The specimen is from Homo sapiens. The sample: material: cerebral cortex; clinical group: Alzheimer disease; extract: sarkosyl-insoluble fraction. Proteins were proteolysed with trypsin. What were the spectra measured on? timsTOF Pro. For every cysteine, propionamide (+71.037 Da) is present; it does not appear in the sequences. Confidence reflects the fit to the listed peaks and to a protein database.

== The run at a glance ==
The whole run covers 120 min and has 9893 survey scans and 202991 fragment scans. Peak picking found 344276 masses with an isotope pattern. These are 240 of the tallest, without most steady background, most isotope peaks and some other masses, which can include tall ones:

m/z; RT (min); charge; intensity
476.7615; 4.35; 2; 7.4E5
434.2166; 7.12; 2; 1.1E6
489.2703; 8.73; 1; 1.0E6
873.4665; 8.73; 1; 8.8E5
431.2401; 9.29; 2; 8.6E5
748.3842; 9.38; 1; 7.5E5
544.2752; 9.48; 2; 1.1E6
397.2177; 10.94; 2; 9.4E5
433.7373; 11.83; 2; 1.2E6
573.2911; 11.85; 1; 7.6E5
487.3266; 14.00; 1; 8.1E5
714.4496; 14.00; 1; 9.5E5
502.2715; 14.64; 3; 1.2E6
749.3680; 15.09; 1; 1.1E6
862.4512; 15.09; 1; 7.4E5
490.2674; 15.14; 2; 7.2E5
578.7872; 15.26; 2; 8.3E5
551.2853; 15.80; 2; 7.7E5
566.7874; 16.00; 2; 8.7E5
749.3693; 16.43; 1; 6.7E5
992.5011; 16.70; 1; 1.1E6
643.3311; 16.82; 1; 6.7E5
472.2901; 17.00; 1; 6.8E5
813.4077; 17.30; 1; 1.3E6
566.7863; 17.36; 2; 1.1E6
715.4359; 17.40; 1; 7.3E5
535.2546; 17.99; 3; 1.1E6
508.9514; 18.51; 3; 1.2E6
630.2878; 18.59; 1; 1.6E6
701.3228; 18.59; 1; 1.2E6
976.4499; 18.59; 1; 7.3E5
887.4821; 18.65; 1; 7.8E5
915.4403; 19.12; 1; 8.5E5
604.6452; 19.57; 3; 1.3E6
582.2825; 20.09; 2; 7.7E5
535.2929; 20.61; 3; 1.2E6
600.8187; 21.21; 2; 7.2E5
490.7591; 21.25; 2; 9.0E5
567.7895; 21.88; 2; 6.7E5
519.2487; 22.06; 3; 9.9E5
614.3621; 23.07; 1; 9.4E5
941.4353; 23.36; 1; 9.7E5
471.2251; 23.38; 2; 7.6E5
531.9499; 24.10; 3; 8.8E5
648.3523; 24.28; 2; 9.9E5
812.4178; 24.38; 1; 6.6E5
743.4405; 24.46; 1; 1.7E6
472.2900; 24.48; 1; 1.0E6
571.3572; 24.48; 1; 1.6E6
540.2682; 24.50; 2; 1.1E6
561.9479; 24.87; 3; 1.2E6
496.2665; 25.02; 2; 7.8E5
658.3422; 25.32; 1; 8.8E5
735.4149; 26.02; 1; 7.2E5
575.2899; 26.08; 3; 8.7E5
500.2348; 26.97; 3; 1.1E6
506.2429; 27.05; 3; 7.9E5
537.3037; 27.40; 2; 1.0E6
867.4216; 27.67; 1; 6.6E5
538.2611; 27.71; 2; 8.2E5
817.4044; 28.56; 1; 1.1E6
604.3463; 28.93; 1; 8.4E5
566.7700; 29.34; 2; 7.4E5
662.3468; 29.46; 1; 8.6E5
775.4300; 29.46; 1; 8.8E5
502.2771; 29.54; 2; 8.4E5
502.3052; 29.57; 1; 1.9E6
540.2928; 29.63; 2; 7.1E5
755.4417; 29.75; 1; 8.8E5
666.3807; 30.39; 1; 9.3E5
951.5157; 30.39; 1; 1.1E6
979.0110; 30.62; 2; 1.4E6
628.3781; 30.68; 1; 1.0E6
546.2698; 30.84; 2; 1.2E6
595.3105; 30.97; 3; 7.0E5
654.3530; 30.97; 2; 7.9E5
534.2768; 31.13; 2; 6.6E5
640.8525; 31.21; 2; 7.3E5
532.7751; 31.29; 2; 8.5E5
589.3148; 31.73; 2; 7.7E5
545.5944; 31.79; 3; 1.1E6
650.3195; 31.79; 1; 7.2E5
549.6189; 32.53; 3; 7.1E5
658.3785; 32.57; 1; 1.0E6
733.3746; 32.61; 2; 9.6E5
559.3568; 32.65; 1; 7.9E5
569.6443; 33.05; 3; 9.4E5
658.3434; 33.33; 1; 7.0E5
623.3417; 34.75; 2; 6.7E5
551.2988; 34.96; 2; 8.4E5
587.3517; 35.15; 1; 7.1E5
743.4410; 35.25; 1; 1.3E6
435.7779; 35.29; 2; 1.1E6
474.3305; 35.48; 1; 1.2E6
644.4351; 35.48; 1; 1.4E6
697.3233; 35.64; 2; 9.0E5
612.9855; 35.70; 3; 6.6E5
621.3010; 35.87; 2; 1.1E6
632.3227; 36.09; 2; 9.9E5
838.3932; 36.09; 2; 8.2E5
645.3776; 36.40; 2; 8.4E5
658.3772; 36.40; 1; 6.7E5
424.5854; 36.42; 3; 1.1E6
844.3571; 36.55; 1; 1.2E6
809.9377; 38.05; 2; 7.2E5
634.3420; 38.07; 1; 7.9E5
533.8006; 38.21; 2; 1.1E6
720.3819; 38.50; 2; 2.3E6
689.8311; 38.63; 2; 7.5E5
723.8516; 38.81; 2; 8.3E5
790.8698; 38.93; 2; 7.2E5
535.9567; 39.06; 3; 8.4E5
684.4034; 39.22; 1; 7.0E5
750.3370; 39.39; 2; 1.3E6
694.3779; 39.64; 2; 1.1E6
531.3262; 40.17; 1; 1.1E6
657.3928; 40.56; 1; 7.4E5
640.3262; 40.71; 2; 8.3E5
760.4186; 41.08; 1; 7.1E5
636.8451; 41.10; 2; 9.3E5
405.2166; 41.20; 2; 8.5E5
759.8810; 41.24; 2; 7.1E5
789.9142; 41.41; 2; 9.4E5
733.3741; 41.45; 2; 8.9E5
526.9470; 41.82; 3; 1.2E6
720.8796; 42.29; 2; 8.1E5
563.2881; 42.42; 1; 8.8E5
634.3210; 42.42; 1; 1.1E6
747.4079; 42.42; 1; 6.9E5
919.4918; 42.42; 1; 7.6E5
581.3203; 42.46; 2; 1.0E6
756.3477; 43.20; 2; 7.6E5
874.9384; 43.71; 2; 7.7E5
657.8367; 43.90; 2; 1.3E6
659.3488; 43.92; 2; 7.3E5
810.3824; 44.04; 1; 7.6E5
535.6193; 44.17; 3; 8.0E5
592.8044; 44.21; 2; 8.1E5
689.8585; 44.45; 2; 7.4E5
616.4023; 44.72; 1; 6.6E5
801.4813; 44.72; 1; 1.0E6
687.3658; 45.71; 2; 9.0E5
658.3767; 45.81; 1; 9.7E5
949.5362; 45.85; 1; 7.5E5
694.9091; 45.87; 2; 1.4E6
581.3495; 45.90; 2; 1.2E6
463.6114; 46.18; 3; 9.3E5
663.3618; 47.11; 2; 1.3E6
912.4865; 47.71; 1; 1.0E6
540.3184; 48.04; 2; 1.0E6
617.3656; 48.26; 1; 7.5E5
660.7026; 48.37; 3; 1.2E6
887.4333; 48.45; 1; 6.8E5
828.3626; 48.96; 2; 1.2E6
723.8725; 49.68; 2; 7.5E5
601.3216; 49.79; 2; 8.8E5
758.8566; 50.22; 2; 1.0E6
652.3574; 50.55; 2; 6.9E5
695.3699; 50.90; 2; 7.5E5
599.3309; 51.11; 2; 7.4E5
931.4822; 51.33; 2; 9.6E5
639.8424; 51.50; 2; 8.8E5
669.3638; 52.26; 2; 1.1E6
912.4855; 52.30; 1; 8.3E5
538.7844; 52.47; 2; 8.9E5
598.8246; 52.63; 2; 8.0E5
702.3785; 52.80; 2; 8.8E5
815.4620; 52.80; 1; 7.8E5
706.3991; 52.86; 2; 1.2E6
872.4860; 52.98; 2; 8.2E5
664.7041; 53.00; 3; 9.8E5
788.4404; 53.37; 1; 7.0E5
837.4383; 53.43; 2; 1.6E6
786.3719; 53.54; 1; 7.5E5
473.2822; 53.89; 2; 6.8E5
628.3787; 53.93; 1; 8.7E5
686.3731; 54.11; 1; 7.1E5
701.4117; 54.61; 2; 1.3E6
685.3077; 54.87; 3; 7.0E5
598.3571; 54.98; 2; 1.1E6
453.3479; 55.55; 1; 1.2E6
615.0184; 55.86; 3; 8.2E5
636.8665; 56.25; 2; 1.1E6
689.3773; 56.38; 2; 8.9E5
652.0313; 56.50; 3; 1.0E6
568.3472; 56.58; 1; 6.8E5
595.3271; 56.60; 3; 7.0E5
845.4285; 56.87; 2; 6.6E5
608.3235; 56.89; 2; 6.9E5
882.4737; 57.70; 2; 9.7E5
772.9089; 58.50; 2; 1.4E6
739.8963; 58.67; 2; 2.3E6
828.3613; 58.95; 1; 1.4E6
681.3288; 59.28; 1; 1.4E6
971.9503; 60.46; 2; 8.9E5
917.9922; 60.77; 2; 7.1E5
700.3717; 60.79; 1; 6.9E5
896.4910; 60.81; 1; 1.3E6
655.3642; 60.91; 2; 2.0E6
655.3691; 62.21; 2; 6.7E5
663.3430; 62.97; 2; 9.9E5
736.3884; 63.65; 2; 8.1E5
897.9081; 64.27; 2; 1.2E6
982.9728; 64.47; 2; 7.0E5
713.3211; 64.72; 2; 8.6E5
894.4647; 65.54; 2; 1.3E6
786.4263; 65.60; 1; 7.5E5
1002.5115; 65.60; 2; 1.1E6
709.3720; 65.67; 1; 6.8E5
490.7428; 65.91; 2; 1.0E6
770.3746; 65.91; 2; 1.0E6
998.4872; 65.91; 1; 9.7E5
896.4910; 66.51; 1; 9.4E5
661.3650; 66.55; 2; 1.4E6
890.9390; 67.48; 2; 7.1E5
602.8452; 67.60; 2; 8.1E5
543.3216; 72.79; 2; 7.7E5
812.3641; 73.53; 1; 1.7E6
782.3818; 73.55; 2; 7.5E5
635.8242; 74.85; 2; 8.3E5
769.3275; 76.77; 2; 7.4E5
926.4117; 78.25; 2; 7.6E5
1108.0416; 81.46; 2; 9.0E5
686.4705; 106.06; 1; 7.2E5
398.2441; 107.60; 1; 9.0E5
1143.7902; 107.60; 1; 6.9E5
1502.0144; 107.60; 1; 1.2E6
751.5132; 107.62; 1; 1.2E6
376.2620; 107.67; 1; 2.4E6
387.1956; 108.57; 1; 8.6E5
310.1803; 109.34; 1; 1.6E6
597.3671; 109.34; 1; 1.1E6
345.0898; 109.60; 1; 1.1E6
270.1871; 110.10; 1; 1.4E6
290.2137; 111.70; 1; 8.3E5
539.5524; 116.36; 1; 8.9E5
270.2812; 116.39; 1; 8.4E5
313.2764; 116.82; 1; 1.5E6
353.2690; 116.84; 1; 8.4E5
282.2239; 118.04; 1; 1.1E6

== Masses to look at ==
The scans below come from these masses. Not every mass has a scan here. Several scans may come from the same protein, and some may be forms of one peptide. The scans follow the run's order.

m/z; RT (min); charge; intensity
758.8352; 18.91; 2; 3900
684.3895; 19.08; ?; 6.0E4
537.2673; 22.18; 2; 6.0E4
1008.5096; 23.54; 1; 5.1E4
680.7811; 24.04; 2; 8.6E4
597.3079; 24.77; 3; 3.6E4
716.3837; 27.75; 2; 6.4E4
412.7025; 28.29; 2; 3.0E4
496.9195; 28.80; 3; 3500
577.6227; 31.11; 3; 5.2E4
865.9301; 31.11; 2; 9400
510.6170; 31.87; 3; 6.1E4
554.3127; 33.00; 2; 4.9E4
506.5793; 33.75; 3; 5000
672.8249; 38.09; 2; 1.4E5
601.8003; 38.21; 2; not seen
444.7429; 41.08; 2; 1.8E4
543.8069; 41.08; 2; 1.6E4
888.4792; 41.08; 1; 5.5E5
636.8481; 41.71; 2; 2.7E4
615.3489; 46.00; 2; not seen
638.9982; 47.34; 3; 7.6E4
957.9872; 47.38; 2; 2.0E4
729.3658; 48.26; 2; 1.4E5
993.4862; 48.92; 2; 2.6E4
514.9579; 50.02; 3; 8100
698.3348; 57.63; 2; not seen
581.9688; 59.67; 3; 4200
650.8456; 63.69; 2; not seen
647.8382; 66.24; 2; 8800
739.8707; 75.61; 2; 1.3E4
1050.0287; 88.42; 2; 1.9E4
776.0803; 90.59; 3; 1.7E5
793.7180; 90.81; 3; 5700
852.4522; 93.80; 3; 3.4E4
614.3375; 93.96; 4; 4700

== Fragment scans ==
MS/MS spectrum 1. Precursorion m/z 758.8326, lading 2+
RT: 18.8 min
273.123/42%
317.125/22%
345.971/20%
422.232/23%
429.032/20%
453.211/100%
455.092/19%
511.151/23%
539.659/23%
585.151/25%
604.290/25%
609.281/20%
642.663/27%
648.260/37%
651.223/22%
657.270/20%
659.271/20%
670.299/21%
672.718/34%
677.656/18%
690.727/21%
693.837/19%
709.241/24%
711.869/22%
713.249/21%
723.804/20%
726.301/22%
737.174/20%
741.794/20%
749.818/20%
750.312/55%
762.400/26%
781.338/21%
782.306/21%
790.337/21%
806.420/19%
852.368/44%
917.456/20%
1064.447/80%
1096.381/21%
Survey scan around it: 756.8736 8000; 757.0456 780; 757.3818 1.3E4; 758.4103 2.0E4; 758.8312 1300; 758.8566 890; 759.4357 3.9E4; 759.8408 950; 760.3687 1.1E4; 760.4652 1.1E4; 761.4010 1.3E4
Identified fragments: {"y3": 453.211, "b6": 781.338, "b7": 852.368, "b9": 1064.447, "y2-NH3": 273.123, "y5-NH3": 648.260, "precursor-H2O++": 749.818, "precursor-NH3++": 750.312}
Candidate sequences: {"RYTCGEAPDYDR": 0.90}

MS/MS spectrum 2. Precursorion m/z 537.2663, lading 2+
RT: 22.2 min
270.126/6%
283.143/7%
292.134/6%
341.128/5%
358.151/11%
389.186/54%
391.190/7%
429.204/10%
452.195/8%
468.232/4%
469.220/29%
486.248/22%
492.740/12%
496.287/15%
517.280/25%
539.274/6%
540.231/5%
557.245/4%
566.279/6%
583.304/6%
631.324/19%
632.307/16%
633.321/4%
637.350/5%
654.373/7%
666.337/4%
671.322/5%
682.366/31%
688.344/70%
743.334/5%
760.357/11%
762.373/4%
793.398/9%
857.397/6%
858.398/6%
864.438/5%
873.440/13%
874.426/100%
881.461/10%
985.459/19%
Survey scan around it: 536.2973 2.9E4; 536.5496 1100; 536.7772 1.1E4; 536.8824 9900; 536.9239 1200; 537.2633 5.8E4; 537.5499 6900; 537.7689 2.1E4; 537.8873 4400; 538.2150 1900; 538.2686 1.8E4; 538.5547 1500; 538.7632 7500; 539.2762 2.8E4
Identified fragments: {"y2": 292.134, "y3": 389.186, "y4": 517.280, "y5": 631.324, "y6": 688.344, "y7": 874.426, "b5": 557.245, "b8": 881.461, "y6-NH3": 671.322, "y7-NH3": 857.397, "y7-NH3++": 429.204, "y8-NH3": 985.459, "b8-NH3": 864.438, "internal WGN": 358.151, "internal WGNK": 486.248, "y7-NH3 M+1": 858.398}
Candidate sequences: {"AQWGNKPVC": 0.99}

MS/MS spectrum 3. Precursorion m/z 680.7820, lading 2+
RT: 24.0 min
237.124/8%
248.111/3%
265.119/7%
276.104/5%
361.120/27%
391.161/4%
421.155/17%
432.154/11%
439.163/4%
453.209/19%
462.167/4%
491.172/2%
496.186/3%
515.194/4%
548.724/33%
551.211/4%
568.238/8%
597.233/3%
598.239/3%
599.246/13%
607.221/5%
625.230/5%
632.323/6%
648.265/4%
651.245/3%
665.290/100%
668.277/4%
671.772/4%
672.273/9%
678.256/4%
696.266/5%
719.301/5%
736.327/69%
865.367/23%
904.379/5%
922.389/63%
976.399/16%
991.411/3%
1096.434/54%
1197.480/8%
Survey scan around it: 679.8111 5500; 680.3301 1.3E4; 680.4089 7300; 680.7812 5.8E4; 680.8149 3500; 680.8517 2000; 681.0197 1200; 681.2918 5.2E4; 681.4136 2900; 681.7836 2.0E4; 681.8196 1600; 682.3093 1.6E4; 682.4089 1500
Relative to scan 1, the neutral mass is about 156.10 Da lighter. The peaks in common include scan 1's y3. Moved by the same mass: scan 1's b6 to 625.230 (b5 here), b7 to 696.266 (b6 here).
Identified fragments: {"y3": 453.209, "y4": 568.238, "y5": 665.290, "y6": 736.327, "y7": 865.367, "y8": 922.389, "y9": 1096.434, "y9++": 548.724, "y10": 1197.480, "y10++": 599.246, "b2": 265.119, "b3": 439.163, "b4": 496.186, "b5": 625.230, "b6": 696.266, "y4-NH3": 551.211, "y5-NH3": 648.265, "y6-NH3": 719.301, "y8-H2O": 904.379, "b3-H2O": 421.155, "b5-H2O": 607.221, "b6-H2O": 678.256, "a2": 237.124, "a5": 597.233, "precursor-H2O++": 671.772, "precursor-NH3++": 672.273, "internal TC": 276.104, "internal CGE": 361.120, "internal CGEA": 432.154, "internal TCGE": 462.167}
Candidate sequences: {"YTCGEAPDYDR": 0.99}

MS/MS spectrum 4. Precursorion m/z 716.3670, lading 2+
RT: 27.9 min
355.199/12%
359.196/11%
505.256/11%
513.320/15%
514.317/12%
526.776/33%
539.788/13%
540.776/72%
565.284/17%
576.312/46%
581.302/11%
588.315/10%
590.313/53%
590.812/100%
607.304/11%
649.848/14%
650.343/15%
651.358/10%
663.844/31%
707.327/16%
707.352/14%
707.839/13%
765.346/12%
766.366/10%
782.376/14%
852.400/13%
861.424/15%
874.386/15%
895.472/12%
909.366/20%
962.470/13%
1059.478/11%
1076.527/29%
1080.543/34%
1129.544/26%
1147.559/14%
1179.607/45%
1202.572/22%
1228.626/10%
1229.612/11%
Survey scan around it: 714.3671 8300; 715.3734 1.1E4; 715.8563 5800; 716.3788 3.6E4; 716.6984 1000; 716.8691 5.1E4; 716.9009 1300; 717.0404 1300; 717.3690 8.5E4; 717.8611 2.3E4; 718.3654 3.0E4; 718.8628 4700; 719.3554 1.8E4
Identified fragments: {"y7": 650.343, "y12": 1202.572, "b3": 359.196, "b7": 782.376, "b8": 895.472, "b10++": 505.256, "b11": 1080.543, "b11++": 540.776, "b12": 1179.607, "b12++": 590.313, "b13++": 663.844, "b7-NH3": 765.346, "b12-H2O++": 581.302, "precursor-H2O++": 707.352, "precursor-NH3++": 707.839}
Candidate sequences: {"TKEQASHLGGAVFS": 0.99}

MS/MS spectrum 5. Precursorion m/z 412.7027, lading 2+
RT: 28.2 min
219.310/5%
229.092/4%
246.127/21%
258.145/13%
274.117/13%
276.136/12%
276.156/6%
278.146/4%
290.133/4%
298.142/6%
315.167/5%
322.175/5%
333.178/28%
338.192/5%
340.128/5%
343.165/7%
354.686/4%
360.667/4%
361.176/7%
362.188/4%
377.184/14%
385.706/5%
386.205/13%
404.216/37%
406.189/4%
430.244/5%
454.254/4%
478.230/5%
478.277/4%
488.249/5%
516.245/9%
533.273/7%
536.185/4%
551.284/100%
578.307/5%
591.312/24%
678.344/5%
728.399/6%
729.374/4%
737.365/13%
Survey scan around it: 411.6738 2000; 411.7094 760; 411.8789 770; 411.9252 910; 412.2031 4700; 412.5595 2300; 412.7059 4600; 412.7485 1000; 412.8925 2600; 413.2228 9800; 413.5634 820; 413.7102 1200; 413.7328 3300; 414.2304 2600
Identified fragments: {"y2": 276.156, "y3": 333.178, "y4": 404.216, "y5": 551.284, "y6": 737.365, "b2": 274.117, "y2-H2O": 258.145, "y3-H2O": 315.167, "y4-H2O": 386.205, "y5-H2O": 533.273, "a2": 246.127, "internal FAG": 276.136}
Candidate sequences: {"SWFAGEK": 0.99}

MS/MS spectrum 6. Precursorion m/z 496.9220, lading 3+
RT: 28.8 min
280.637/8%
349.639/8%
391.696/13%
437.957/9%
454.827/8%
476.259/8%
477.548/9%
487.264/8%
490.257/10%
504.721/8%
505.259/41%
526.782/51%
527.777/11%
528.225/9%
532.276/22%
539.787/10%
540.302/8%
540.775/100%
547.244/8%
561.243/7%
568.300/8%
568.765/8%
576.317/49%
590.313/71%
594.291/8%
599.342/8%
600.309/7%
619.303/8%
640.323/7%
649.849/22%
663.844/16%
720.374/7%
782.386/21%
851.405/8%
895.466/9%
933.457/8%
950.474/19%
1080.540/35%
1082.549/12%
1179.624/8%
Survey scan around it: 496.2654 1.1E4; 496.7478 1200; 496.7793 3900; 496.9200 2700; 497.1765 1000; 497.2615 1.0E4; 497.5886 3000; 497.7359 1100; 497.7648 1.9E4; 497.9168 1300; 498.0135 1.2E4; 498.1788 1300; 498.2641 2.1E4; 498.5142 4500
Relative to scan 4, the neutral mass is about 57.02 Da heavier. Recurring here: that scan's b7, b8, b10++, b11, b11++, b12, b12++ and b13++.
Identified fragments: {"y7": 594.291, "b7": 782.386, "b7++": 391.696, "b8": 895.466, "b10++": 505.259, "b11": 1080.540, "b11++": 540.775, "b12": 1179.624, "b12++": 590.313, "b13++": 663.844}
Candidate sequences: {"TKEQASHLGGAVFSG": 0.90}

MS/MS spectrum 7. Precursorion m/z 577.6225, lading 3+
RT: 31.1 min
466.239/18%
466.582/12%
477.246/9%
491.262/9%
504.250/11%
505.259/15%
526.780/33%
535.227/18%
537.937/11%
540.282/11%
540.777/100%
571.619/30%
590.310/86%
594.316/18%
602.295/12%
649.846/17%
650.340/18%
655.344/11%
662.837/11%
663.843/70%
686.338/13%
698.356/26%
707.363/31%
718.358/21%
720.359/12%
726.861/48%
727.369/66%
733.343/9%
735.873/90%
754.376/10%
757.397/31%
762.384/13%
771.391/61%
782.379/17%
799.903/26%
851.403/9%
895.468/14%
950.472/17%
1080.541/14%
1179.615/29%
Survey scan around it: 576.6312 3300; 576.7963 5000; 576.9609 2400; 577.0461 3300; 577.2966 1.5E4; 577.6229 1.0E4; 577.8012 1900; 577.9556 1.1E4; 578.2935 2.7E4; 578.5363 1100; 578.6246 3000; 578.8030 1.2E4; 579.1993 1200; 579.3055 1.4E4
Against scan 6, this peptide measures about 242.10 Da heavier. The peaks in common include that scan's b7, b8, b10++, b11, b11++, b12, b12++ and b13++.
Identified fragments: {"b7": 782.379, "b8": 895.468, "b10++": 505.259, "b11": 1080.541, "b11++": 540.777, "b12": 1179.615, "b12++": 590.310, "b13++": 663.843, "b14++": 707.363, "b15++": 735.873, "b16++": 771.391, "b17++": 799.903, "b5-H2O": 540.282, "b14-H2O++": 698.356, "b15-H2O++": 726.861, "b16-H2O++": 762.384, "precursor-H2O+++": 571.619, "b15-H2O++ M+1": 727.369}
Candidate sequences: {"TKEQASHLGGAVFSGAGN": 0.99}

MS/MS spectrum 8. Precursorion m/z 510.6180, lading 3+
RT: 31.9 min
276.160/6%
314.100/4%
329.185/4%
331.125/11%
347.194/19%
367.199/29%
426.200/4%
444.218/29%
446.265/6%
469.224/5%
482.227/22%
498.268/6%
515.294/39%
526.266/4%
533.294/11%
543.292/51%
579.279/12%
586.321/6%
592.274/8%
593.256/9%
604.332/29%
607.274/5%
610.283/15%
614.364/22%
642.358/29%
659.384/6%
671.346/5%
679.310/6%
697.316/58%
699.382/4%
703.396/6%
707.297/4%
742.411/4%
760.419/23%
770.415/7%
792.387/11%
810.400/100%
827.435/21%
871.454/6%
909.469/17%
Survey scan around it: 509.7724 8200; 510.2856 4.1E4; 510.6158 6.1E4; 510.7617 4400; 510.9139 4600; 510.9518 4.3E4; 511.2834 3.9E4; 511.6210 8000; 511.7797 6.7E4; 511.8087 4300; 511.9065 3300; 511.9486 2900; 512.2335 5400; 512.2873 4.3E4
Identified fragments: {"y2": 276.160, "y3": 347.194, "y4": 446.265, "y5": 533.294, "y6": 604.332, "y7": 703.396, "y8": 760.419, "b4": 444.218, "b5": 543.292, "b6": 642.358, "b7": 770.415, "b8": 827.435, "y3-H2O": 329.185, "y6-H2O": 586.321, "y8-H2O": 742.411, "y9-NH3": 871.454, "b5-NH3": 526.266, "b8-NH3": 810.400, "b9-NH3": 909.469, "a5": 515.294, "a6": 614.364}
Candidate sequences: {"TREGVVQGVASVAEK": 0.99}

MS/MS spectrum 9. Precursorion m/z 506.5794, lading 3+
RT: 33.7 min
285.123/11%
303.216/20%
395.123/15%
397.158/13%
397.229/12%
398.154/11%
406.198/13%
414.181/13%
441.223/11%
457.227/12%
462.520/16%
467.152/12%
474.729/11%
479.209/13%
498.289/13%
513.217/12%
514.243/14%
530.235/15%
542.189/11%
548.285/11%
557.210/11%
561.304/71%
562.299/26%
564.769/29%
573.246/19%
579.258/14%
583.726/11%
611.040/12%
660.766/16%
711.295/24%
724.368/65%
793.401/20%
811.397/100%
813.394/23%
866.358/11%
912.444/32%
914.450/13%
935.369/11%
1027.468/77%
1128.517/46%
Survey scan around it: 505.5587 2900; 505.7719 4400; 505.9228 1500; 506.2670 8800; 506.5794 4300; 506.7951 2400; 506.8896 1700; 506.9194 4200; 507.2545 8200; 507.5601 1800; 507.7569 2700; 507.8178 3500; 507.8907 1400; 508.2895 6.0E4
Identified fragments: {"y2": 303.216, "y4": 561.304, "y5": 724.368, "y6": 811.397, "y6++": 406.198, "y7": 912.444, "y8": 1027.468, "y8++": 514.243, "y9": 1128.517, "y9++": 564.769, "y6-H2O": 793.401}
Candidate sequences: {"LEFTDTSYEEKR": 0.99}

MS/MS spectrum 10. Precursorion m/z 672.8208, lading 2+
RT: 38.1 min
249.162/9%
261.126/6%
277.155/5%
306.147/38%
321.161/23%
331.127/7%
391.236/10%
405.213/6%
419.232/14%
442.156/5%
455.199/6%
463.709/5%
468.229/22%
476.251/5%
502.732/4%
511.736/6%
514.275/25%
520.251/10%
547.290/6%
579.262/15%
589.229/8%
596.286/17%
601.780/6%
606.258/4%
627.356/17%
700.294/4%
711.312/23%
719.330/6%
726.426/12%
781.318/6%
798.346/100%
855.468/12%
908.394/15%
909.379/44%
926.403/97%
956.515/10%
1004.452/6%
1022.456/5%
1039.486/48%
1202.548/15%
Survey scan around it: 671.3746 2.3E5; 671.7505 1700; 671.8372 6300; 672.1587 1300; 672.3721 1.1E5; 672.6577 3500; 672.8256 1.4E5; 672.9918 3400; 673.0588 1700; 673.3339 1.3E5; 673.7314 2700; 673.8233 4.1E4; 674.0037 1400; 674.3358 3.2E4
Identified fragments: {"y2": 321.161, "y3": 468.229, "y4": 596.286, "y5": 711.312, "y6": 798.346, "y7": 926.403, "y7++": 463.709, "y8": 1039.486, "y8++": 520.251, "y9": 1202.548, "y9++": 601.780, "b3": 306.147, "b4": 419.232, "b5": 547.290, "y4-NH3": 579.262, "y6-NH3": 781.318, "y7-H2O": 908.394, "y7-NH3": 909.379, "y7-NH3++": 455.199, "y8-NH3": 1022.456, "y8-NH3++": 511.736, "a4": 391.236, "internal YL-CO": 249.162, "internal YL": 277.155, "internal QSD": 331.127, "internal YLQ": 405.213, "internal AYLQ": 476.251}
Candidate sequences: {"AAYLQSDQFCK": 0.99}

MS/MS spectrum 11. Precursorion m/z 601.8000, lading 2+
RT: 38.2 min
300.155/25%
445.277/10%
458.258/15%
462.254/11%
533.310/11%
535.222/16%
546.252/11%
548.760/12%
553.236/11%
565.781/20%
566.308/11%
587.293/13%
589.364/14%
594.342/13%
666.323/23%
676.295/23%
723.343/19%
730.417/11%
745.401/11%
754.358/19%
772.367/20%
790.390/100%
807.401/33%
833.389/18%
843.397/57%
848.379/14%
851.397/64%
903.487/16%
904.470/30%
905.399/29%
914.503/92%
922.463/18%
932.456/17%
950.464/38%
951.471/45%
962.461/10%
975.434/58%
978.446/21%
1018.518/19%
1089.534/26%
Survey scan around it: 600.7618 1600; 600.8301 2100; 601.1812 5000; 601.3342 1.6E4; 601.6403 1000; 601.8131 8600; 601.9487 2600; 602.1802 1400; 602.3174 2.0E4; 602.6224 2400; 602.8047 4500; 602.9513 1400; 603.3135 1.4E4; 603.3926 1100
Against scan 4, the neutral mass is about 229.13 Da lighter. Moved by the same mass: scan 4's b7 to 553.236 (b5 here), b8 to 666.323 (b6 here), b11 to 851.397 (b9 here), b12 to 950.464 (b10 here).
Identified fragments: {"b5": 553.236, "b6": 666.323, "b7": 723.343, "b9": 851.397, "b10": 950.464, "b5-H2O": 535.222, "b9-H2O": 833.389, "b10-H2O": 932.456, "b10 M+1": 951.471}
Candidate sequences: {"EQASHLGGAVFS": 0.85}

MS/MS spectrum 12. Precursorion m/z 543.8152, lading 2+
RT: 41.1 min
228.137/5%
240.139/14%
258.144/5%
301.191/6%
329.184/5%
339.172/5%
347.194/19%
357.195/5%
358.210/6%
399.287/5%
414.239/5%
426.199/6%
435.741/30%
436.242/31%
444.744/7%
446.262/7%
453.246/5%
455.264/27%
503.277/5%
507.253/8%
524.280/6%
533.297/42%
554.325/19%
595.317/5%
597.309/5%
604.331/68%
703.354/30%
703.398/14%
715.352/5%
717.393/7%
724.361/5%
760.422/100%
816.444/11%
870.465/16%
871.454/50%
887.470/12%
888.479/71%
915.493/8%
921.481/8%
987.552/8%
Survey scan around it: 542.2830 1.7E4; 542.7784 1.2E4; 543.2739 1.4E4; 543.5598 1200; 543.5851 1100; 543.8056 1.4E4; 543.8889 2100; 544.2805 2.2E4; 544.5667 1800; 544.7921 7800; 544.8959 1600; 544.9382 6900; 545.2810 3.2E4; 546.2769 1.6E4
Compared with scan 8, this peptide measures about 443.22 Da lighter. Recurring here: that scan's y3, y4, y5, y6, y7 and y8.
Identified fragments: {"y3": 347.194, "y4": 446.262, "y5": 533.297, "y6": 604.331, "y7": 703.398, "y8": 760.422, "y9": 888.479, "y9++": 444.744, "y10": 987.552, "b6": 554.325, "y2-H2O": 258.144, "y3-H2O": 329.184, "y9-H2O": 870.465, "y9-NH3": 871.454, "y9-H2O++": 435.741, "internal VQ": 228.137, "y9-H2O++ M+1": 436.242}
Candidate sequences: {"VVQGVASVAEK": 0.99}

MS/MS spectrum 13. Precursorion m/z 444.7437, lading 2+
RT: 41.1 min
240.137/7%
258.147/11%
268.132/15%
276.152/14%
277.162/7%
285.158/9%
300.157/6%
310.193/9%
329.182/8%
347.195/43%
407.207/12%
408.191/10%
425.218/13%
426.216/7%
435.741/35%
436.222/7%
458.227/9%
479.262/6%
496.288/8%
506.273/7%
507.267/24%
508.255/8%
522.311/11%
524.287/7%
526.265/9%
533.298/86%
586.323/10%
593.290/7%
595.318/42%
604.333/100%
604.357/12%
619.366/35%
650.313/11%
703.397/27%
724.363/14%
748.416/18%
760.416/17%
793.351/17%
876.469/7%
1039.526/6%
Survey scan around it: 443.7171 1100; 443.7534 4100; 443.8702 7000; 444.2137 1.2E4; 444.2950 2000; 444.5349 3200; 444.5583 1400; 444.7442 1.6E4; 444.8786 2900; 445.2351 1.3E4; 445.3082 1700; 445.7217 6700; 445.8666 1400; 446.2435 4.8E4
Relative to scan 12, this peptide measures about 198.14 Da lighter. The two peak together, so the shorter may have broken off the longer in the ion source. Shared peaks include scan 12's y3, y5, y6, y7 and y8.
Identified fragments: {"y2": 276.152, "y3": 347.195, "y5": 533.298, "y6": 604.333, "y7": 703.397, "y8": 760.416, "b3": 285.158, "y2-H2O": 258.147, "y3-H2O": 329.182, "y6-H2O": 586.323, "b3-NH3": 268.132, "b5-H2O": 425.218, "b6-H2O": 524.287, "b7-H2O": 595.318, "b8-H2O": 724.363, "precursor-H2O++": 435.741, "precursor-NH3++": 436.222, "internal VAE": 300.157}
Candidate sequences: {"QGVASVAEK": 0.99}

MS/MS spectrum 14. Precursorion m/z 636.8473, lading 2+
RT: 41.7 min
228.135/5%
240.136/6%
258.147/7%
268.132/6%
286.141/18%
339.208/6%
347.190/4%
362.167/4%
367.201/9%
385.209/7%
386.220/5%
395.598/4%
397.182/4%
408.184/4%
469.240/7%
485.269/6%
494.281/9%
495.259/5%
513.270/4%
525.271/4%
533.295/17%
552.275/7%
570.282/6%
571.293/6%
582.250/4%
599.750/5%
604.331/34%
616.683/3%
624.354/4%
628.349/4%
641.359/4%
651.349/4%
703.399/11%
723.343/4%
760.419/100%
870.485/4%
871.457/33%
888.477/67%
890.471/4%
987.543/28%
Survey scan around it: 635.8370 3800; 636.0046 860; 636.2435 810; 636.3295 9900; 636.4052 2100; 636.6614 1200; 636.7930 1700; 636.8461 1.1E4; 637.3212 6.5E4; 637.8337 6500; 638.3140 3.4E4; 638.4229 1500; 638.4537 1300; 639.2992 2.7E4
Compared with scan 12, this peptide measures about 186.06 Da heavier. Recurring here: scan 12's y3, y5, y6, y7, y8, y9 and y10.
Identified fragments: {"y3": 347.190, "y5": 533.295, "y6": 604.331, "y7": 703.399, "y8": 760.419, "y9": 888.477, "y10": 987.543, "y10++": 494.281, "b3": 286.141, "b4": 385.209, "b5": 513.270, "b6": 570.282, "y9-H2O": 870.485, "y9-NH3": 871.457, "y10-H2O++": 485.269, "b3-H2O": 268.132, "b4-H2O": 367.201, "b5-H2O": 495.259, "b6-H2O": 552.275, "b7-H2O": 651.349, "a3": 258.147, "internal VQ": 228.135}
Candidate sequences: {"EGVVQGVASVAEK": 0.99}

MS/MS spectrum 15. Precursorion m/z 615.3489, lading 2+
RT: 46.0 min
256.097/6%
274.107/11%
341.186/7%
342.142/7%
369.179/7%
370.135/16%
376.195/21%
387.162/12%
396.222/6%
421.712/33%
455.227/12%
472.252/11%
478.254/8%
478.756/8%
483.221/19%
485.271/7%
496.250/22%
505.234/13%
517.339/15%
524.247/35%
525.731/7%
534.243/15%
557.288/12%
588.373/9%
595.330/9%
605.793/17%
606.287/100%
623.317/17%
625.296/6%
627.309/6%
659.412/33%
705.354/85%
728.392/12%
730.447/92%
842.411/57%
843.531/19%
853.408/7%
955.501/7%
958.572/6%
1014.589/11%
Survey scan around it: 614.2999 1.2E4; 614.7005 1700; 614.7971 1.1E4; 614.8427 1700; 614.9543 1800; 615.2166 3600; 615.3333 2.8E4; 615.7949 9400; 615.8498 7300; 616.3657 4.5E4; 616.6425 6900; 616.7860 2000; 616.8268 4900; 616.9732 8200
Identified fragments: {"y5": 517.339, "y6": 588.373, "y7": 659.412, "y8": 730.447, "y9": 843.531, "y11": 1014.589, "b5": 387.162, "b5-NH3": 370.135, "b6-NH3": 483.221, "b8-NH3": 625.296, "b11-H2O": 853.408}
Candidate sequences: {"SGAGNIAAATGLVK": 0.90}

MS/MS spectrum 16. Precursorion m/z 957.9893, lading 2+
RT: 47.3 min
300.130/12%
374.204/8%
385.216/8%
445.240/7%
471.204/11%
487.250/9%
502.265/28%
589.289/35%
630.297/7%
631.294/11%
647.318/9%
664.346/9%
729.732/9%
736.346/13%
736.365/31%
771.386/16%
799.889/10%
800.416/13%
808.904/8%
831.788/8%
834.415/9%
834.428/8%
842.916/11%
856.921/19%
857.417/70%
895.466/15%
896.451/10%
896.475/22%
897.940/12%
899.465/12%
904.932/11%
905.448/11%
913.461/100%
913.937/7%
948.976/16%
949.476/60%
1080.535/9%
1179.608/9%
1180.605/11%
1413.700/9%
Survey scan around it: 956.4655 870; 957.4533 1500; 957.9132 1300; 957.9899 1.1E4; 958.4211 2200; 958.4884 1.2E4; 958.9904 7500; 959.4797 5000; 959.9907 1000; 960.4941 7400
Compared with scan 7, the neutral mass is about 184.12 Da heavier. Shared peaks include that scan's b8, b11, b12, b16++ and b17++.
Identified fragments: {"y4": 374.204, "y5": 445.240, "y6": 502.265, "y7": 589.289, "y8": 736.365, "b4": 487.250, "b8": 895.466, "b11": 1080.535, "b12": 1179.608, "b14": 1413.700, "b16++": 771.386, "b17++": 799.889, "b18++": 856.921, "b19++": 913.461, "y18-H2O++": 834.415, "b19-NH3++": 904.932, "precursor-H2O++": 948.976, "precursor-NH3++": 949.476, "internal GAGN": 300.130, "b12 M+1": 1180.605}
Candidate sequences: {"TKEQASHLGGAVFSGAGNIA": 0.99}

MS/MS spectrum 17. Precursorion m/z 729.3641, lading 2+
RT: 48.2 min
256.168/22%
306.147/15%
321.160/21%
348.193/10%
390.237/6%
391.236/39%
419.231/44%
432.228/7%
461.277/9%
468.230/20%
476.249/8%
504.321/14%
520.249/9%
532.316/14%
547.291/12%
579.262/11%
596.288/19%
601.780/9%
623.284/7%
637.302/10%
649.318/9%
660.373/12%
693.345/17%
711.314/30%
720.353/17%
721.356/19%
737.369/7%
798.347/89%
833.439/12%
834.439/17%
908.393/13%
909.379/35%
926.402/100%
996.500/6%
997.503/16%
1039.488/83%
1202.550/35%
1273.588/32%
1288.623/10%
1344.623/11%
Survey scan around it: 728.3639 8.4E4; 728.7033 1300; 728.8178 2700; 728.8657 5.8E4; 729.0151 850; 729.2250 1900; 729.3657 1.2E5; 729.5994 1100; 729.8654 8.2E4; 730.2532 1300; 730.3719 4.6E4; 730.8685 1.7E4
Relative to scan 10, this peptide measures about 113.09 Da heavier. The peaks in common include scan 10's y4, y5, y6, y7, y8, y8++, y9 and y9++. Shifted by that mass: that scan's b3 to 419.231 (b4 here), b4 to 532.316 (b5 here), b5 to 660.373 (b6 here).
Identified fragments: {"y2": 321.160, "y3": 468.230, "y4": 596.288, "y5": 711.314, "y6": 798.347, "y7": 926.402, "y8": 1039.488, "y8++": 520.249, "y9": 1202.550, "y9++": 601.780, "y10": 1273.588, "y10++": 637.302, "y11": 1344.623, "b3": 256.168, "b4": 419.231, "b5": 532.316, "b6": 660.373, "y4-NH3": 579.262, "y7-H2O": 908.393, "y7-NH3": 909.379, "a4": 391.236, "a5": 504.321, "precursor-H2O++": 720.353, "internal AAY": 306.147, "internal AYL": 348.193, "internal AYLQ": 476.249}
Candidate sequences: {"IAAYLQSDQFCK": 0.99}

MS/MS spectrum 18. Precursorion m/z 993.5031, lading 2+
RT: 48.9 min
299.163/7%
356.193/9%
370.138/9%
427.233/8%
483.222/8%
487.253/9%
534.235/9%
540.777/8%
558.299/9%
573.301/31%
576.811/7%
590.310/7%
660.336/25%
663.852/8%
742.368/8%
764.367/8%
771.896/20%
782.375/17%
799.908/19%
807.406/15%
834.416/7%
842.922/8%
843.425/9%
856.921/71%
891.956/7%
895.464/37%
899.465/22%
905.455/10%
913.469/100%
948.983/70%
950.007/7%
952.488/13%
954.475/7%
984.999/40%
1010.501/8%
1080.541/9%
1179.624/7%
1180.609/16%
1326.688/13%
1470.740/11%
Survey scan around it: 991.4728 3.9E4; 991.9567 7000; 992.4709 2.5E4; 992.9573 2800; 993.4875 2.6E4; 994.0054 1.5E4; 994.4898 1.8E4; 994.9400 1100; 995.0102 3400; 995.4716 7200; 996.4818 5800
Relative to scan 16, the neutral mass is about 71.03 Da heavier. The peaks in common include that scan's b4, b8, b11, b12, b17++, b18++ and b19++. Shifted by that mass: scan 16's y6 to 573.301 (y7 here), y8 to 807.406 (y9 here).
Identified fragments: {"y7": 573.301, "y8": 660.336, "y9": 807.406, "b4": 487.253, "b7": 782.375, "b8": 895.464, "b9": 952.488, "b11": 1080.541, "b11++": 540.777, "b12": 1179.624, "b12++": 590.310, "b13": 1326.688, "b13++": 663.852, "b15": 1470.740, "b17++": 799.908, "b18++": 856.921, "b19++": 913.469, "b20++": 948.983, "b7-H2O": 764.367, "precursor-NH3++": 984.999, "internal AGNI": 356.193}
Candidate sequences: {"TKEQASHLGGAVFSGAGNIAA": 0.99}

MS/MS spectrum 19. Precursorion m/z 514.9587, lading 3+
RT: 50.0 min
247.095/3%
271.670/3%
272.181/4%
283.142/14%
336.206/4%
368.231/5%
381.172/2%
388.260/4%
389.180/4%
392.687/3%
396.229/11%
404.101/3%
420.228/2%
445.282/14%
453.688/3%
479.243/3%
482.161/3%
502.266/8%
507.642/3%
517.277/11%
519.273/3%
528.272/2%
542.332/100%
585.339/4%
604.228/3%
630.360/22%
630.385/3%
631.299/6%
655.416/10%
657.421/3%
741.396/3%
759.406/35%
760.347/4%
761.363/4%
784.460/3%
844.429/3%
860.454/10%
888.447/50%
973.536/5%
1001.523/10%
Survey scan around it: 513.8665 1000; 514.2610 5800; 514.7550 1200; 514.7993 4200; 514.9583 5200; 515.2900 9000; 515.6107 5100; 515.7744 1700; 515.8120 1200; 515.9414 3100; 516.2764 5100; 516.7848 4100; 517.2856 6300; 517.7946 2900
Identified fragments: {"y3": 388.260, "y4": 445.282, "y5": 542.332, "y5++": 271.670, "y6": 655.416, "y7": 784.460, "b4": 517.277, "b5": 630.360, "b6": 759.406, "b7": 888.447, "b8": 1001.523, "b3-H2O": 336.206, "b6-H2O": 741.396, "a7": 860.454, "a8": 973.536, "internal PGQ": 283.142, "internal PQYL": 502.266}
Candidate sequences: {"KPQYLEELPGQLK": 0.99}

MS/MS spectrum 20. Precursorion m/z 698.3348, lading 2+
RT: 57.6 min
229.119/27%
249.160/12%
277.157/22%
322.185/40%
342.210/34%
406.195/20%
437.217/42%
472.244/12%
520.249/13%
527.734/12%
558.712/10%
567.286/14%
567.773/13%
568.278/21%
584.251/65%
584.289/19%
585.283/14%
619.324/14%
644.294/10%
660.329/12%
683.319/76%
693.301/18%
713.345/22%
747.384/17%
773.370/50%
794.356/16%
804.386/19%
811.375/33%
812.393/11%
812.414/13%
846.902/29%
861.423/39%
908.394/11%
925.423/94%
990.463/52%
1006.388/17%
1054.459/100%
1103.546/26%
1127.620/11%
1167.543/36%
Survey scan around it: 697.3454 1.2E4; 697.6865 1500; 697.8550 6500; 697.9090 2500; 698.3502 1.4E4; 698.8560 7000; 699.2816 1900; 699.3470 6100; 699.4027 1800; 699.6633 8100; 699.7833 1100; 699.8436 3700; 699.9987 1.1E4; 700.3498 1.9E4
Identified fragments: {"y2": 322.185, "y3": 437.217, "y4": 584.251, "y5": 683.319, "y6": 811.375, "y6++": 406.195, "y7": 925.423, "y8": 1054.459, "y8++": 527.734, "y9": 1167.543, "b2": 229.119, "b5": 585.283, "b6": 713.345, "b7": 812.414, "y4-CH4SO": 520.249, "y5-CH4SO": 619.324, "y6-NH3": 794.356, "y7-CH4SO": 861.423, "y7-NH3": 908.394, "y8-CH4SO": 990.463, "y9-CH4SO": 1103.546, "b5-H2O": 567.286}
Candidate sequences: {"DIIENQVM[Oxidation]DFR": 0.99}

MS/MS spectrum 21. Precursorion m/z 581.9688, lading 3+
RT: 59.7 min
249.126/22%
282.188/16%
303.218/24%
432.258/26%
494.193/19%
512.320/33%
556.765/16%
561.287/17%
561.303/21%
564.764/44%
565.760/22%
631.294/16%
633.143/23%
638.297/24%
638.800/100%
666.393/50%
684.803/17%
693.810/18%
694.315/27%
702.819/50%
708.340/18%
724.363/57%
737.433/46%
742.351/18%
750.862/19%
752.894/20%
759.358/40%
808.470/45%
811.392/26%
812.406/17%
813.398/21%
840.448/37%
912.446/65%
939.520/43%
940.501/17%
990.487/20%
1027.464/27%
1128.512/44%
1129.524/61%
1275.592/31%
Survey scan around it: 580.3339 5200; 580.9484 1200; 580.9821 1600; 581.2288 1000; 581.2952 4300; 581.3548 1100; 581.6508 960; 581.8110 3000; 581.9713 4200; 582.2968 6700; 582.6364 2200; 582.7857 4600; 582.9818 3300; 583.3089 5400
Against scan 9, this peptide measures about 226.17 Da heavier. The peaks in common include that scan's y2, y4, y5, y6, y7, y8, y9 and y9++.
Identified fragments: {"y2": 303.218, "y3": 432.258, "y4": 561.303, "y5": 724.363, "y6": 811.392, "y7": 912.446, "y8": 1027.464, "y9": 1128.512, "y9++": 564.764, "y10": 1275.592, "y10++": 638.297, "y11++": 702.819, "y12++": 759.358, "y11-H2O++": 693.810, "y11-NH3++": 694.315, "internal FT": 249.126, "y9 M+1": 1129.524}
Candidate sequences: {"LLLEFTDTSYEEKR": 0.99}

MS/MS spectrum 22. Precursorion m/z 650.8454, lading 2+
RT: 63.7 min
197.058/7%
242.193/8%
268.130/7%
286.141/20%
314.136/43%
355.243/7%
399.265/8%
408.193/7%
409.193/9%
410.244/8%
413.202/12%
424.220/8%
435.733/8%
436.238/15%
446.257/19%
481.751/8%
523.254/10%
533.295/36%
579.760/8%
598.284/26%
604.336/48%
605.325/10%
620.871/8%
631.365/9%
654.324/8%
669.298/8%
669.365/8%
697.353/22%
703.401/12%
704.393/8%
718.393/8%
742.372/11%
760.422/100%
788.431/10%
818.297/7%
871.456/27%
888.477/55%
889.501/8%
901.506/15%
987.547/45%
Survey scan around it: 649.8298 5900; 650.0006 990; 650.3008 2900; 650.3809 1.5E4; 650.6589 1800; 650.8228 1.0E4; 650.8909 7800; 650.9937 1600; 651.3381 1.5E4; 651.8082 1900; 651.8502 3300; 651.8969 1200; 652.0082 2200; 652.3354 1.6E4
Against scan 14, the neutral mass is about 28.00 Da heavier. Shared peaks include that scan's y5, y6, y7, y8, y9 and y10. Moved by the same mass: scan 14's b3 to 314.136, b4 to 413.202, b6 to 598.284.
Identified fragments: {"y4": 446.257, "y5": 533.295, "y6": 604.336, "y7": 703.401, "y8": 760.422, "y9": 888.477, "y10": 987.547, "b3": 314.136, "b4": 413.202, "b6": 598.284, "b7": 697.353, "y9-NH3": 871.456, "y9-H2O++": 435.733, "b2-H2O": 197.058, "b5-H2O": 523.254, "a3": 286.141}
Candidate sequences: {"[Formyl]-EGVVQGVASVAEK": 0.85}

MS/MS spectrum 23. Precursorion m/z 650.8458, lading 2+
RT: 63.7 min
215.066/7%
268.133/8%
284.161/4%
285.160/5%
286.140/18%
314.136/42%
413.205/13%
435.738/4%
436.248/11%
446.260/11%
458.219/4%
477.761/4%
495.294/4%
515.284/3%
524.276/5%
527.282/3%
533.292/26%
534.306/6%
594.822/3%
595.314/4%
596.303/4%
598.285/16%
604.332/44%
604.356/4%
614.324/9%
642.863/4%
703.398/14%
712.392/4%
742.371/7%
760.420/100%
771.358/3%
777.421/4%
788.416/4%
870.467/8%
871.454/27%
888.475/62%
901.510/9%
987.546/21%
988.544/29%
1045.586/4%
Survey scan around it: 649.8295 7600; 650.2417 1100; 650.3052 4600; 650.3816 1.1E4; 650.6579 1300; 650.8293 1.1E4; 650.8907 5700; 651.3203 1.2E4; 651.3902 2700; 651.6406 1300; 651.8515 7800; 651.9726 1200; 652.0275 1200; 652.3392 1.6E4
Same precursor as scan 22 and at about the same time. Recurring here: scan 22's b6, y4, y5, y6, y7, y8, y9 and y10.
Identified fragments: {"y4": 446.260, "y5": 533.292, "y6": 604.332, "y7": 703.398, "y8": 760.420, "y9": 888.475, "y10": 987.546, "b2": 215.066, "b3": 314.136, "b4": 413.205, "b6": 598.285, "y5-H2O": 515.284, "y9-H2O": 870.467, "y9-NH3": 871.454, "y9-H2O++": 435.738, "a3": 286.140}
Candidate sequences: {"[Formyl]-EGVVQGVASVAEK": 0.90}

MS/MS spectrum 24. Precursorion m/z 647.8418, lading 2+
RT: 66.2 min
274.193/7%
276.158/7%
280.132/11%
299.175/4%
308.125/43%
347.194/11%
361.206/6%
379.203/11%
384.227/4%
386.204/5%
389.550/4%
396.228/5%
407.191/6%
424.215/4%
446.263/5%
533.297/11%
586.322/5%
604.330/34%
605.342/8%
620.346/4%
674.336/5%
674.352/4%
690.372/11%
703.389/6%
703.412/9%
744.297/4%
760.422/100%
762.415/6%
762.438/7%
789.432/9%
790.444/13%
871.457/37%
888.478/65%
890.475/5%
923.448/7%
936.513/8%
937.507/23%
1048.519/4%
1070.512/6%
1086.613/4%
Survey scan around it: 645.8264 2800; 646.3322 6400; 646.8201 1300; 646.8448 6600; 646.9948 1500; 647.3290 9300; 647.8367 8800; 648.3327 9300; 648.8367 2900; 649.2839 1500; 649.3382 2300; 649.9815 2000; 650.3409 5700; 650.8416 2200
Compared with scan 14, the neutral mass is about 21.99 Da heavier. Shared peaks include scan 14's y3, y5, y6, y7, y8 and y9. Moved by the same mass: scan 14's b3 to 308.125, b4 to 407.191.
Identified fragments: {"y2": 276.158, "y3": 347.194, "y4": 446.263, "y5": 533.297, "y6": 604.330, "y7": 703.389, "y8": 760.422, "y9": 888.478, "y11": 1086.613, "b3": 308.125, "b4": 407.191, "y6-H2O": 586.322, "y9-NH3": 871.457, "a3": 280.132, "internal GVVQ": 384.227}
Candidate sequences: {"EGVVQGVASVAEK, carrying a sodium ion in place of a proton (+21.982 Da) at an undetermined site": 0.90}

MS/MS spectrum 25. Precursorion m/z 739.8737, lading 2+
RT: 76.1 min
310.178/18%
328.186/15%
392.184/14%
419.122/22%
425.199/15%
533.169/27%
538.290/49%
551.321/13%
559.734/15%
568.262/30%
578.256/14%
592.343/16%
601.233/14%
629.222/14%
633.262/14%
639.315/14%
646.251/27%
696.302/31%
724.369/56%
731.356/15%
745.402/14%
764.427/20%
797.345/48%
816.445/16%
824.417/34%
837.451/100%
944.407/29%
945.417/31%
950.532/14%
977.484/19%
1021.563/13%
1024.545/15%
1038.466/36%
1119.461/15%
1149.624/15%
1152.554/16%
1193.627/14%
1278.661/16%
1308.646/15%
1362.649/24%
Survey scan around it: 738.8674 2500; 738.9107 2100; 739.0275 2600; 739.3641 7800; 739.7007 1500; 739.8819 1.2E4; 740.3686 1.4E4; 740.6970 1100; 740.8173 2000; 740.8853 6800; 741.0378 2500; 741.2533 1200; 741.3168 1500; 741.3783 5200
Identified fragments: {"y4": 568.262, "y8": 1038.466, "b3": 328.186, "y11-NH3": 1362.649, "b3-H2O": 310.178, "precursor-NH3++": 731.356}
Candidate sequences: {"VDIIENQVMDFR": 0.90}
Probable co-eluting peptide: TVEGAGSIAAATGFVK, 2+, precursor 739.90. Ions: y5 551.321, y8 764.427, y11 1021.563, y13 1149.624, y14 1278.661

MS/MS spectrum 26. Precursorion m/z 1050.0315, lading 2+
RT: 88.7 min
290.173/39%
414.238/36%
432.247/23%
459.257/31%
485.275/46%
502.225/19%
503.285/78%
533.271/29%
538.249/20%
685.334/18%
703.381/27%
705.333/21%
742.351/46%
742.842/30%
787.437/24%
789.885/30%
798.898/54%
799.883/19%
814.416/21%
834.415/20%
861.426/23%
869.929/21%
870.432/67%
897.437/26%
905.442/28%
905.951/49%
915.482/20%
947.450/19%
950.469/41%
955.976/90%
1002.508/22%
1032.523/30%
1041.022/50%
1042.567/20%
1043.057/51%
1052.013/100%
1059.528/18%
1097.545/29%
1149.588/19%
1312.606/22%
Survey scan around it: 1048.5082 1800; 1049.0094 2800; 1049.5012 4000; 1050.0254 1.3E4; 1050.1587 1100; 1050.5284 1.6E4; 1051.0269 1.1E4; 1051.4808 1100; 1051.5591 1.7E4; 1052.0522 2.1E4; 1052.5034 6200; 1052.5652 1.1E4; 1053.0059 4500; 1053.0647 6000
Identified fragments: {"y3": 290.173, "y5": 432.247, "y6": 503.285, "y9": 787.437, "y11": 915.482, "y12": 1002.508, "y13": 1149.588, "b10": 950.469, "b11": 1097.545, "b14": 1312.606, "b15++": 685.334, "b16++": 742.351, "b17++": 798.898, "b18++": 834.415, "b19++": 869.929, "b20++": 905.442, "b21++": 955.976, "y5-H2O": 414.238, "y6-H2O": 485.275, "b7-H2O": 705.333, "b17-H2O++": 789.885, "b19-NH3++": 861.426, "b21-NH3++": 947.450, "precursor-H2O++": 1041.022, "b20++ M+1": 905.951}
Candidate sequences: {"EQASHLGGAVFSGAGNIAAATGL": 0.98}

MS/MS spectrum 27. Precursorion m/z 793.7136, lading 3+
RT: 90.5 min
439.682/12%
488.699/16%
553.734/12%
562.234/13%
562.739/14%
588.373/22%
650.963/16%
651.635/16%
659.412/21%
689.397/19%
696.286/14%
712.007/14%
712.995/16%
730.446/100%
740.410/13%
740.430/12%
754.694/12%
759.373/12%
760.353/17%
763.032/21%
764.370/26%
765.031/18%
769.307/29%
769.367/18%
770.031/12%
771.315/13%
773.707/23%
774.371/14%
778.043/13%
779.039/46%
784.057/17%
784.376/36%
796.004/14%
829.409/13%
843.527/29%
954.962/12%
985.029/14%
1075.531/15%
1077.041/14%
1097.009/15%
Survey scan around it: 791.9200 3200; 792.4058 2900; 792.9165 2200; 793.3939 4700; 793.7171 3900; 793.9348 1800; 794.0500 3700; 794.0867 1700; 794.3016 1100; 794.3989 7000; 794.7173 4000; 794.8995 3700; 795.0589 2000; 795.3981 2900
Identified fragments: {"y6": 588.373, "y7": 659.412, "y8": 730.446, "y9": 843.527}
Candidate sequences: {"EQASHLGGAVFSGAGNIAAATGLVK plus an iron(III) ion in place of three protons (+52.911 Da), site not determined": 0.40}

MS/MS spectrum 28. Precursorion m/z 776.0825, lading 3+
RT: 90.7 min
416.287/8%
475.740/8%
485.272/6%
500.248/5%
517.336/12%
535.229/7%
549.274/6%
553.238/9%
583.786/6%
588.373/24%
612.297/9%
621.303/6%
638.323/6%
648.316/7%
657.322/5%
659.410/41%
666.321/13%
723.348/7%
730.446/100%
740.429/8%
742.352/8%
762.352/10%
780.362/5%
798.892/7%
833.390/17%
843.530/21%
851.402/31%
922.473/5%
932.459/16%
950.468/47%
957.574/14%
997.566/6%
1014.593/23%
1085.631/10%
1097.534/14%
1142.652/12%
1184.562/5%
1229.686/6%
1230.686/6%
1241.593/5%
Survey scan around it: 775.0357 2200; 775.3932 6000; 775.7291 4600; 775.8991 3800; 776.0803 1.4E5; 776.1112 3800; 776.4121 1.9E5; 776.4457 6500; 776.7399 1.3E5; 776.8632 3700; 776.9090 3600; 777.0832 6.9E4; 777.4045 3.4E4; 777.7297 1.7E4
Relative to scan 26, the neutral mass is about 227.18 Da heavier. Shared peaks include that scan's b10, b11, b16++ and b17++. Shifted by that mass: that scan's y5 to 659.410 (y7 here), y6 to 730.446 (y8 here), y9 to 1014.593 (y11 here), y11 to 1142.652 (y13 here), y12 to 1229.686 (y14 here).
Identified fragments: {"y4": 416.287, "y5": 517.336, "y6": 588.373, "y7": 659.410, "y8": 730.446, "y9": 843.530, "y10": 957.574, "y11": 1014.593, "y12": 1085.631, "y13": 1142.652, "y14": 1229.686, "b5": 553.238, "b6": 666.321, "b7": 723.348, "b8": 780.362, "b9": 851.402, "b10": 950.468, "b10++": 475.740, "b11": 1097.534, "b11++": 549.274, "b12": 1184.562, "b13": 1241.593, "b13++": 621.303, "b16++": 742.352, "b17++": 798.892, "y11-NH3": 997.566, "b5-H2O": 535.229, "b6-H2O": 648.316, "b8-H2O": 762.352, "b9-H2O": 833.390, "b10-H2O": 932.459, "b12-H2O++": 583.786, "b13-H2O++": 612.297, "a6": 638.323, "a10": 922.473, "y14 M+1": 1230.686}
Candidate sequences: {"EQASHLGGAVFSGAGNIAAATGLVK": 0.99}

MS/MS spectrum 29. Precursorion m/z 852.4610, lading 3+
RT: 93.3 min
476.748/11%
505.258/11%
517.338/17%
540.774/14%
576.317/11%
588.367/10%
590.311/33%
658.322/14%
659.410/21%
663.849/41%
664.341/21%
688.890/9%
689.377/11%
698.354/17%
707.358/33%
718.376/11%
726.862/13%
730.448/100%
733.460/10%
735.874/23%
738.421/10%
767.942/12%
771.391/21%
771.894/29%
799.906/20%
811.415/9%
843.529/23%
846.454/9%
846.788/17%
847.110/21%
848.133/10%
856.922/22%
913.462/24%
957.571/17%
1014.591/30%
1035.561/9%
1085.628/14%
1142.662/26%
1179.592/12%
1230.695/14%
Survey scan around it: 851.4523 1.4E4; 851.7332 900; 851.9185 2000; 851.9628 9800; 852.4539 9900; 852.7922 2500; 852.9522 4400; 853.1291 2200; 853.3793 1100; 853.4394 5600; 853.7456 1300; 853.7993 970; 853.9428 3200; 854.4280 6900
Against scan 28, the neutral mass is about 229.14 Da heavier. Recurring here: that scan's y6, y7, y8, y9, y10, y11, y12 and y13. Shifted by that mass, divided by the ion's charge: scan 28's b10 to 1179.592 (b12 here), b10++ to 590.311 (b12++ here), b11++ to 663.849 (b13++ here), b13++ to 735.874 (b15++ here), b16++ to 856.922 (b18++ here).
Identified fragments: {"y5": 517.338, "y6": 588.367, "y7": 659.410, "y8": 730.448, "y9": 843.529, "y10": 957.571, "y11": 1014.591, "y12": 1085.628, "y13": 1142.662, "y15++": 688.890, "y16++": 738.421, "b9++": 476.748, "b10++": 505.258, "b11++": 540.774, "b12": 1179.592, "b12++": 590.311, "b13++": 663.849, "b14++": 707.358, "b15++": 735.874, "b16++": 771.391, "b17++": 799.906, "b18++": 856.922, "b19++": 913.462, "b14-H2O++": 698.354, "b15-H2O++": 726.862, "precursor-H2O+++": 846.454, "precursor-NH3+++": 846.788, "b16++ M+1": 771.894}
Candidate sequences: {"TKEQASHLGGAVFSGAGNIAAATGLVK": 0.99}

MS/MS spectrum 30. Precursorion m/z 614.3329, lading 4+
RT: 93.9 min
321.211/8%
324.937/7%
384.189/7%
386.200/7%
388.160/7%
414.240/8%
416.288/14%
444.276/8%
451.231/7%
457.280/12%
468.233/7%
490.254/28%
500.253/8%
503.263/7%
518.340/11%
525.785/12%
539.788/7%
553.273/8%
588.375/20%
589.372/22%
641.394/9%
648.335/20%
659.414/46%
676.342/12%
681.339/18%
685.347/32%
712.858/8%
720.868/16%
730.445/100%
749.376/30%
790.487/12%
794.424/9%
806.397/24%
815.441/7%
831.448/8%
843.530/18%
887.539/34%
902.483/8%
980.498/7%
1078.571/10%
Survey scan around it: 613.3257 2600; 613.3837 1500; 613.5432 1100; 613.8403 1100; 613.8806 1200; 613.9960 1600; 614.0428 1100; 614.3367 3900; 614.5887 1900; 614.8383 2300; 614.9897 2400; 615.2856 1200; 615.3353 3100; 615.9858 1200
Compared with scan 29, this peptide measures about 101.06 Da lighter. Recurring here: that scan's y6, y7, y8 and y9. Shifted by that mass, divided by the ion's charge: scan 29's b11++ to 490.254 (b10++ here), b12++ to 539.788 (b11++ here), b15++ to 685.347 (b14++ here), b16++ to 720.868 (b15++ here), b17++ to 749.376 (b16++ here).
Identified fragments: {"y4": 416.288, "y6": 588.375, "y7": 659.414, "y8": 730.445, "y9": 843.530, "b3": 386.200, "b6": 681.339, "b7": 794.424, "b10++": 490.254, "b11": 1078.571, "b11++": 539.788, "b14++": 685.347, "b15++": 720.868, "b16++": 749.376, "b17++": 806.397, "y7-H2O": 641.394, "b13-NH3++": 648.335, "b14-H2O++": 676.342}
Candidate sequences: {"KEQASHLGGAVFSGAGNIAAATGLVK": 0.99}

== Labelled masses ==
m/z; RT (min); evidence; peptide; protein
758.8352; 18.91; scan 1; RYTCGEAPDYDR; GSTM3
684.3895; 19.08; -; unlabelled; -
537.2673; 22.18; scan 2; AQWGNKPVC; GSTM3
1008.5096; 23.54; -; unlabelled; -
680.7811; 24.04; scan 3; YTCGEAPDYDR; GSTM3
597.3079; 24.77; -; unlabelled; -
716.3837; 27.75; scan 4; TKEQASHLGGAVFS; SNCB
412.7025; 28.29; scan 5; SWFAGEK; GSTM3
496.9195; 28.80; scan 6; TKEQASHLGGAVFSG; SNCB
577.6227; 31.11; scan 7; TKEQASHLGGAVFSGAGN; SNCB
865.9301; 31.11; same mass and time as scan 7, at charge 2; TKEQASHLGGAVFSGAGN; SNCB
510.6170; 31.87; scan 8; TREGVVQGVASVAEK; SNCB
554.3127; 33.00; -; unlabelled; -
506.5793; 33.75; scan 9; LEFTDTSYEEKR; GSTM3
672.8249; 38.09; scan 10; AAYLQSDQFCK; GSTM3
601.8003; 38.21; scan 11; EQASHLGGAVFS; SNCB
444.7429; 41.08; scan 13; QGVASVAEK; SNCB
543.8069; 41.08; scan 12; VVQGVASVAEK; SNCB
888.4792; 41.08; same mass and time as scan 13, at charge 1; QGVASVAEK; SNCB
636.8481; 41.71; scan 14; EGVVQGVASVAEK; SNCB
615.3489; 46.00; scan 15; SGAGNIAAATGLVK; SNCB
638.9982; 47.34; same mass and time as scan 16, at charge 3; TKEQASHLGGAVFSGAGNIA; SNCB
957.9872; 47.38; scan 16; TKEQASHLGGAVFSGAGNIA; SNCB
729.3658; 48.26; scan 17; IAAYLQSDQFCK; GSTM3
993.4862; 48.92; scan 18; TKEQASHLGGAVFSGAGNIAA; SNCB
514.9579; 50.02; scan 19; KPQYLEELPGQLK; GSTM3
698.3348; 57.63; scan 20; DIIENQVM[Oxidation]DFR; GSTM3
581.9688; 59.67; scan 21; LLLEFTDTSYEEKR; GSTM3
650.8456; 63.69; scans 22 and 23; [Formyl]-EGVVQGVASVAEK; SNCB
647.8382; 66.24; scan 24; EGVVQGVASVAEK with a sodium ion in place of a proton (+21.982 Da) (unlocalised); SNCB
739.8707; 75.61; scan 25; VDIIENQVMDFR; GSTM3
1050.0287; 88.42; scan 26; EQASHLGGAVFSGAGNIAAATGL; SNCB
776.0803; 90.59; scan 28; EQASHLGGAVFSGAGNIAAATGLVK; SNCB
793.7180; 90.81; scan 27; EQASHLGGAVFSGAGNIAAATGLVK with an iron(III) ion in place of three protons (+52.911 Da); the site is not settled (only a guess); SNCB, if the peptide is right
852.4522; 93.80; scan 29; TKEQASHLGGAVFSGAGNIAAATGLVK; SNCB
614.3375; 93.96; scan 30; KEQASHLGGAVFSGAGNIAAATGLVK; SNCB

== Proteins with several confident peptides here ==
- Scans 1, 2, 3, 5, 9, 10, 17, 19, 20, 21 and 25: 11 peptides of Glutathione S-transferase Mu 3 (GSTM3, P21266). These scans cover residues 23-47, 101-112, 128-140, 150-156, 198-209 and 217-225 of its 225 residues.
- Scans 4, 6, 7, 8, 11, 12, 13, 14, 15, 16, 18, 22, 23, 24, 26, 28, 29 and 30: 15 peptides of Beta-synuclein (SNCB, Q16143). These scans cover residues 44-85 of its 134 residues. Scan 27 may belong here too.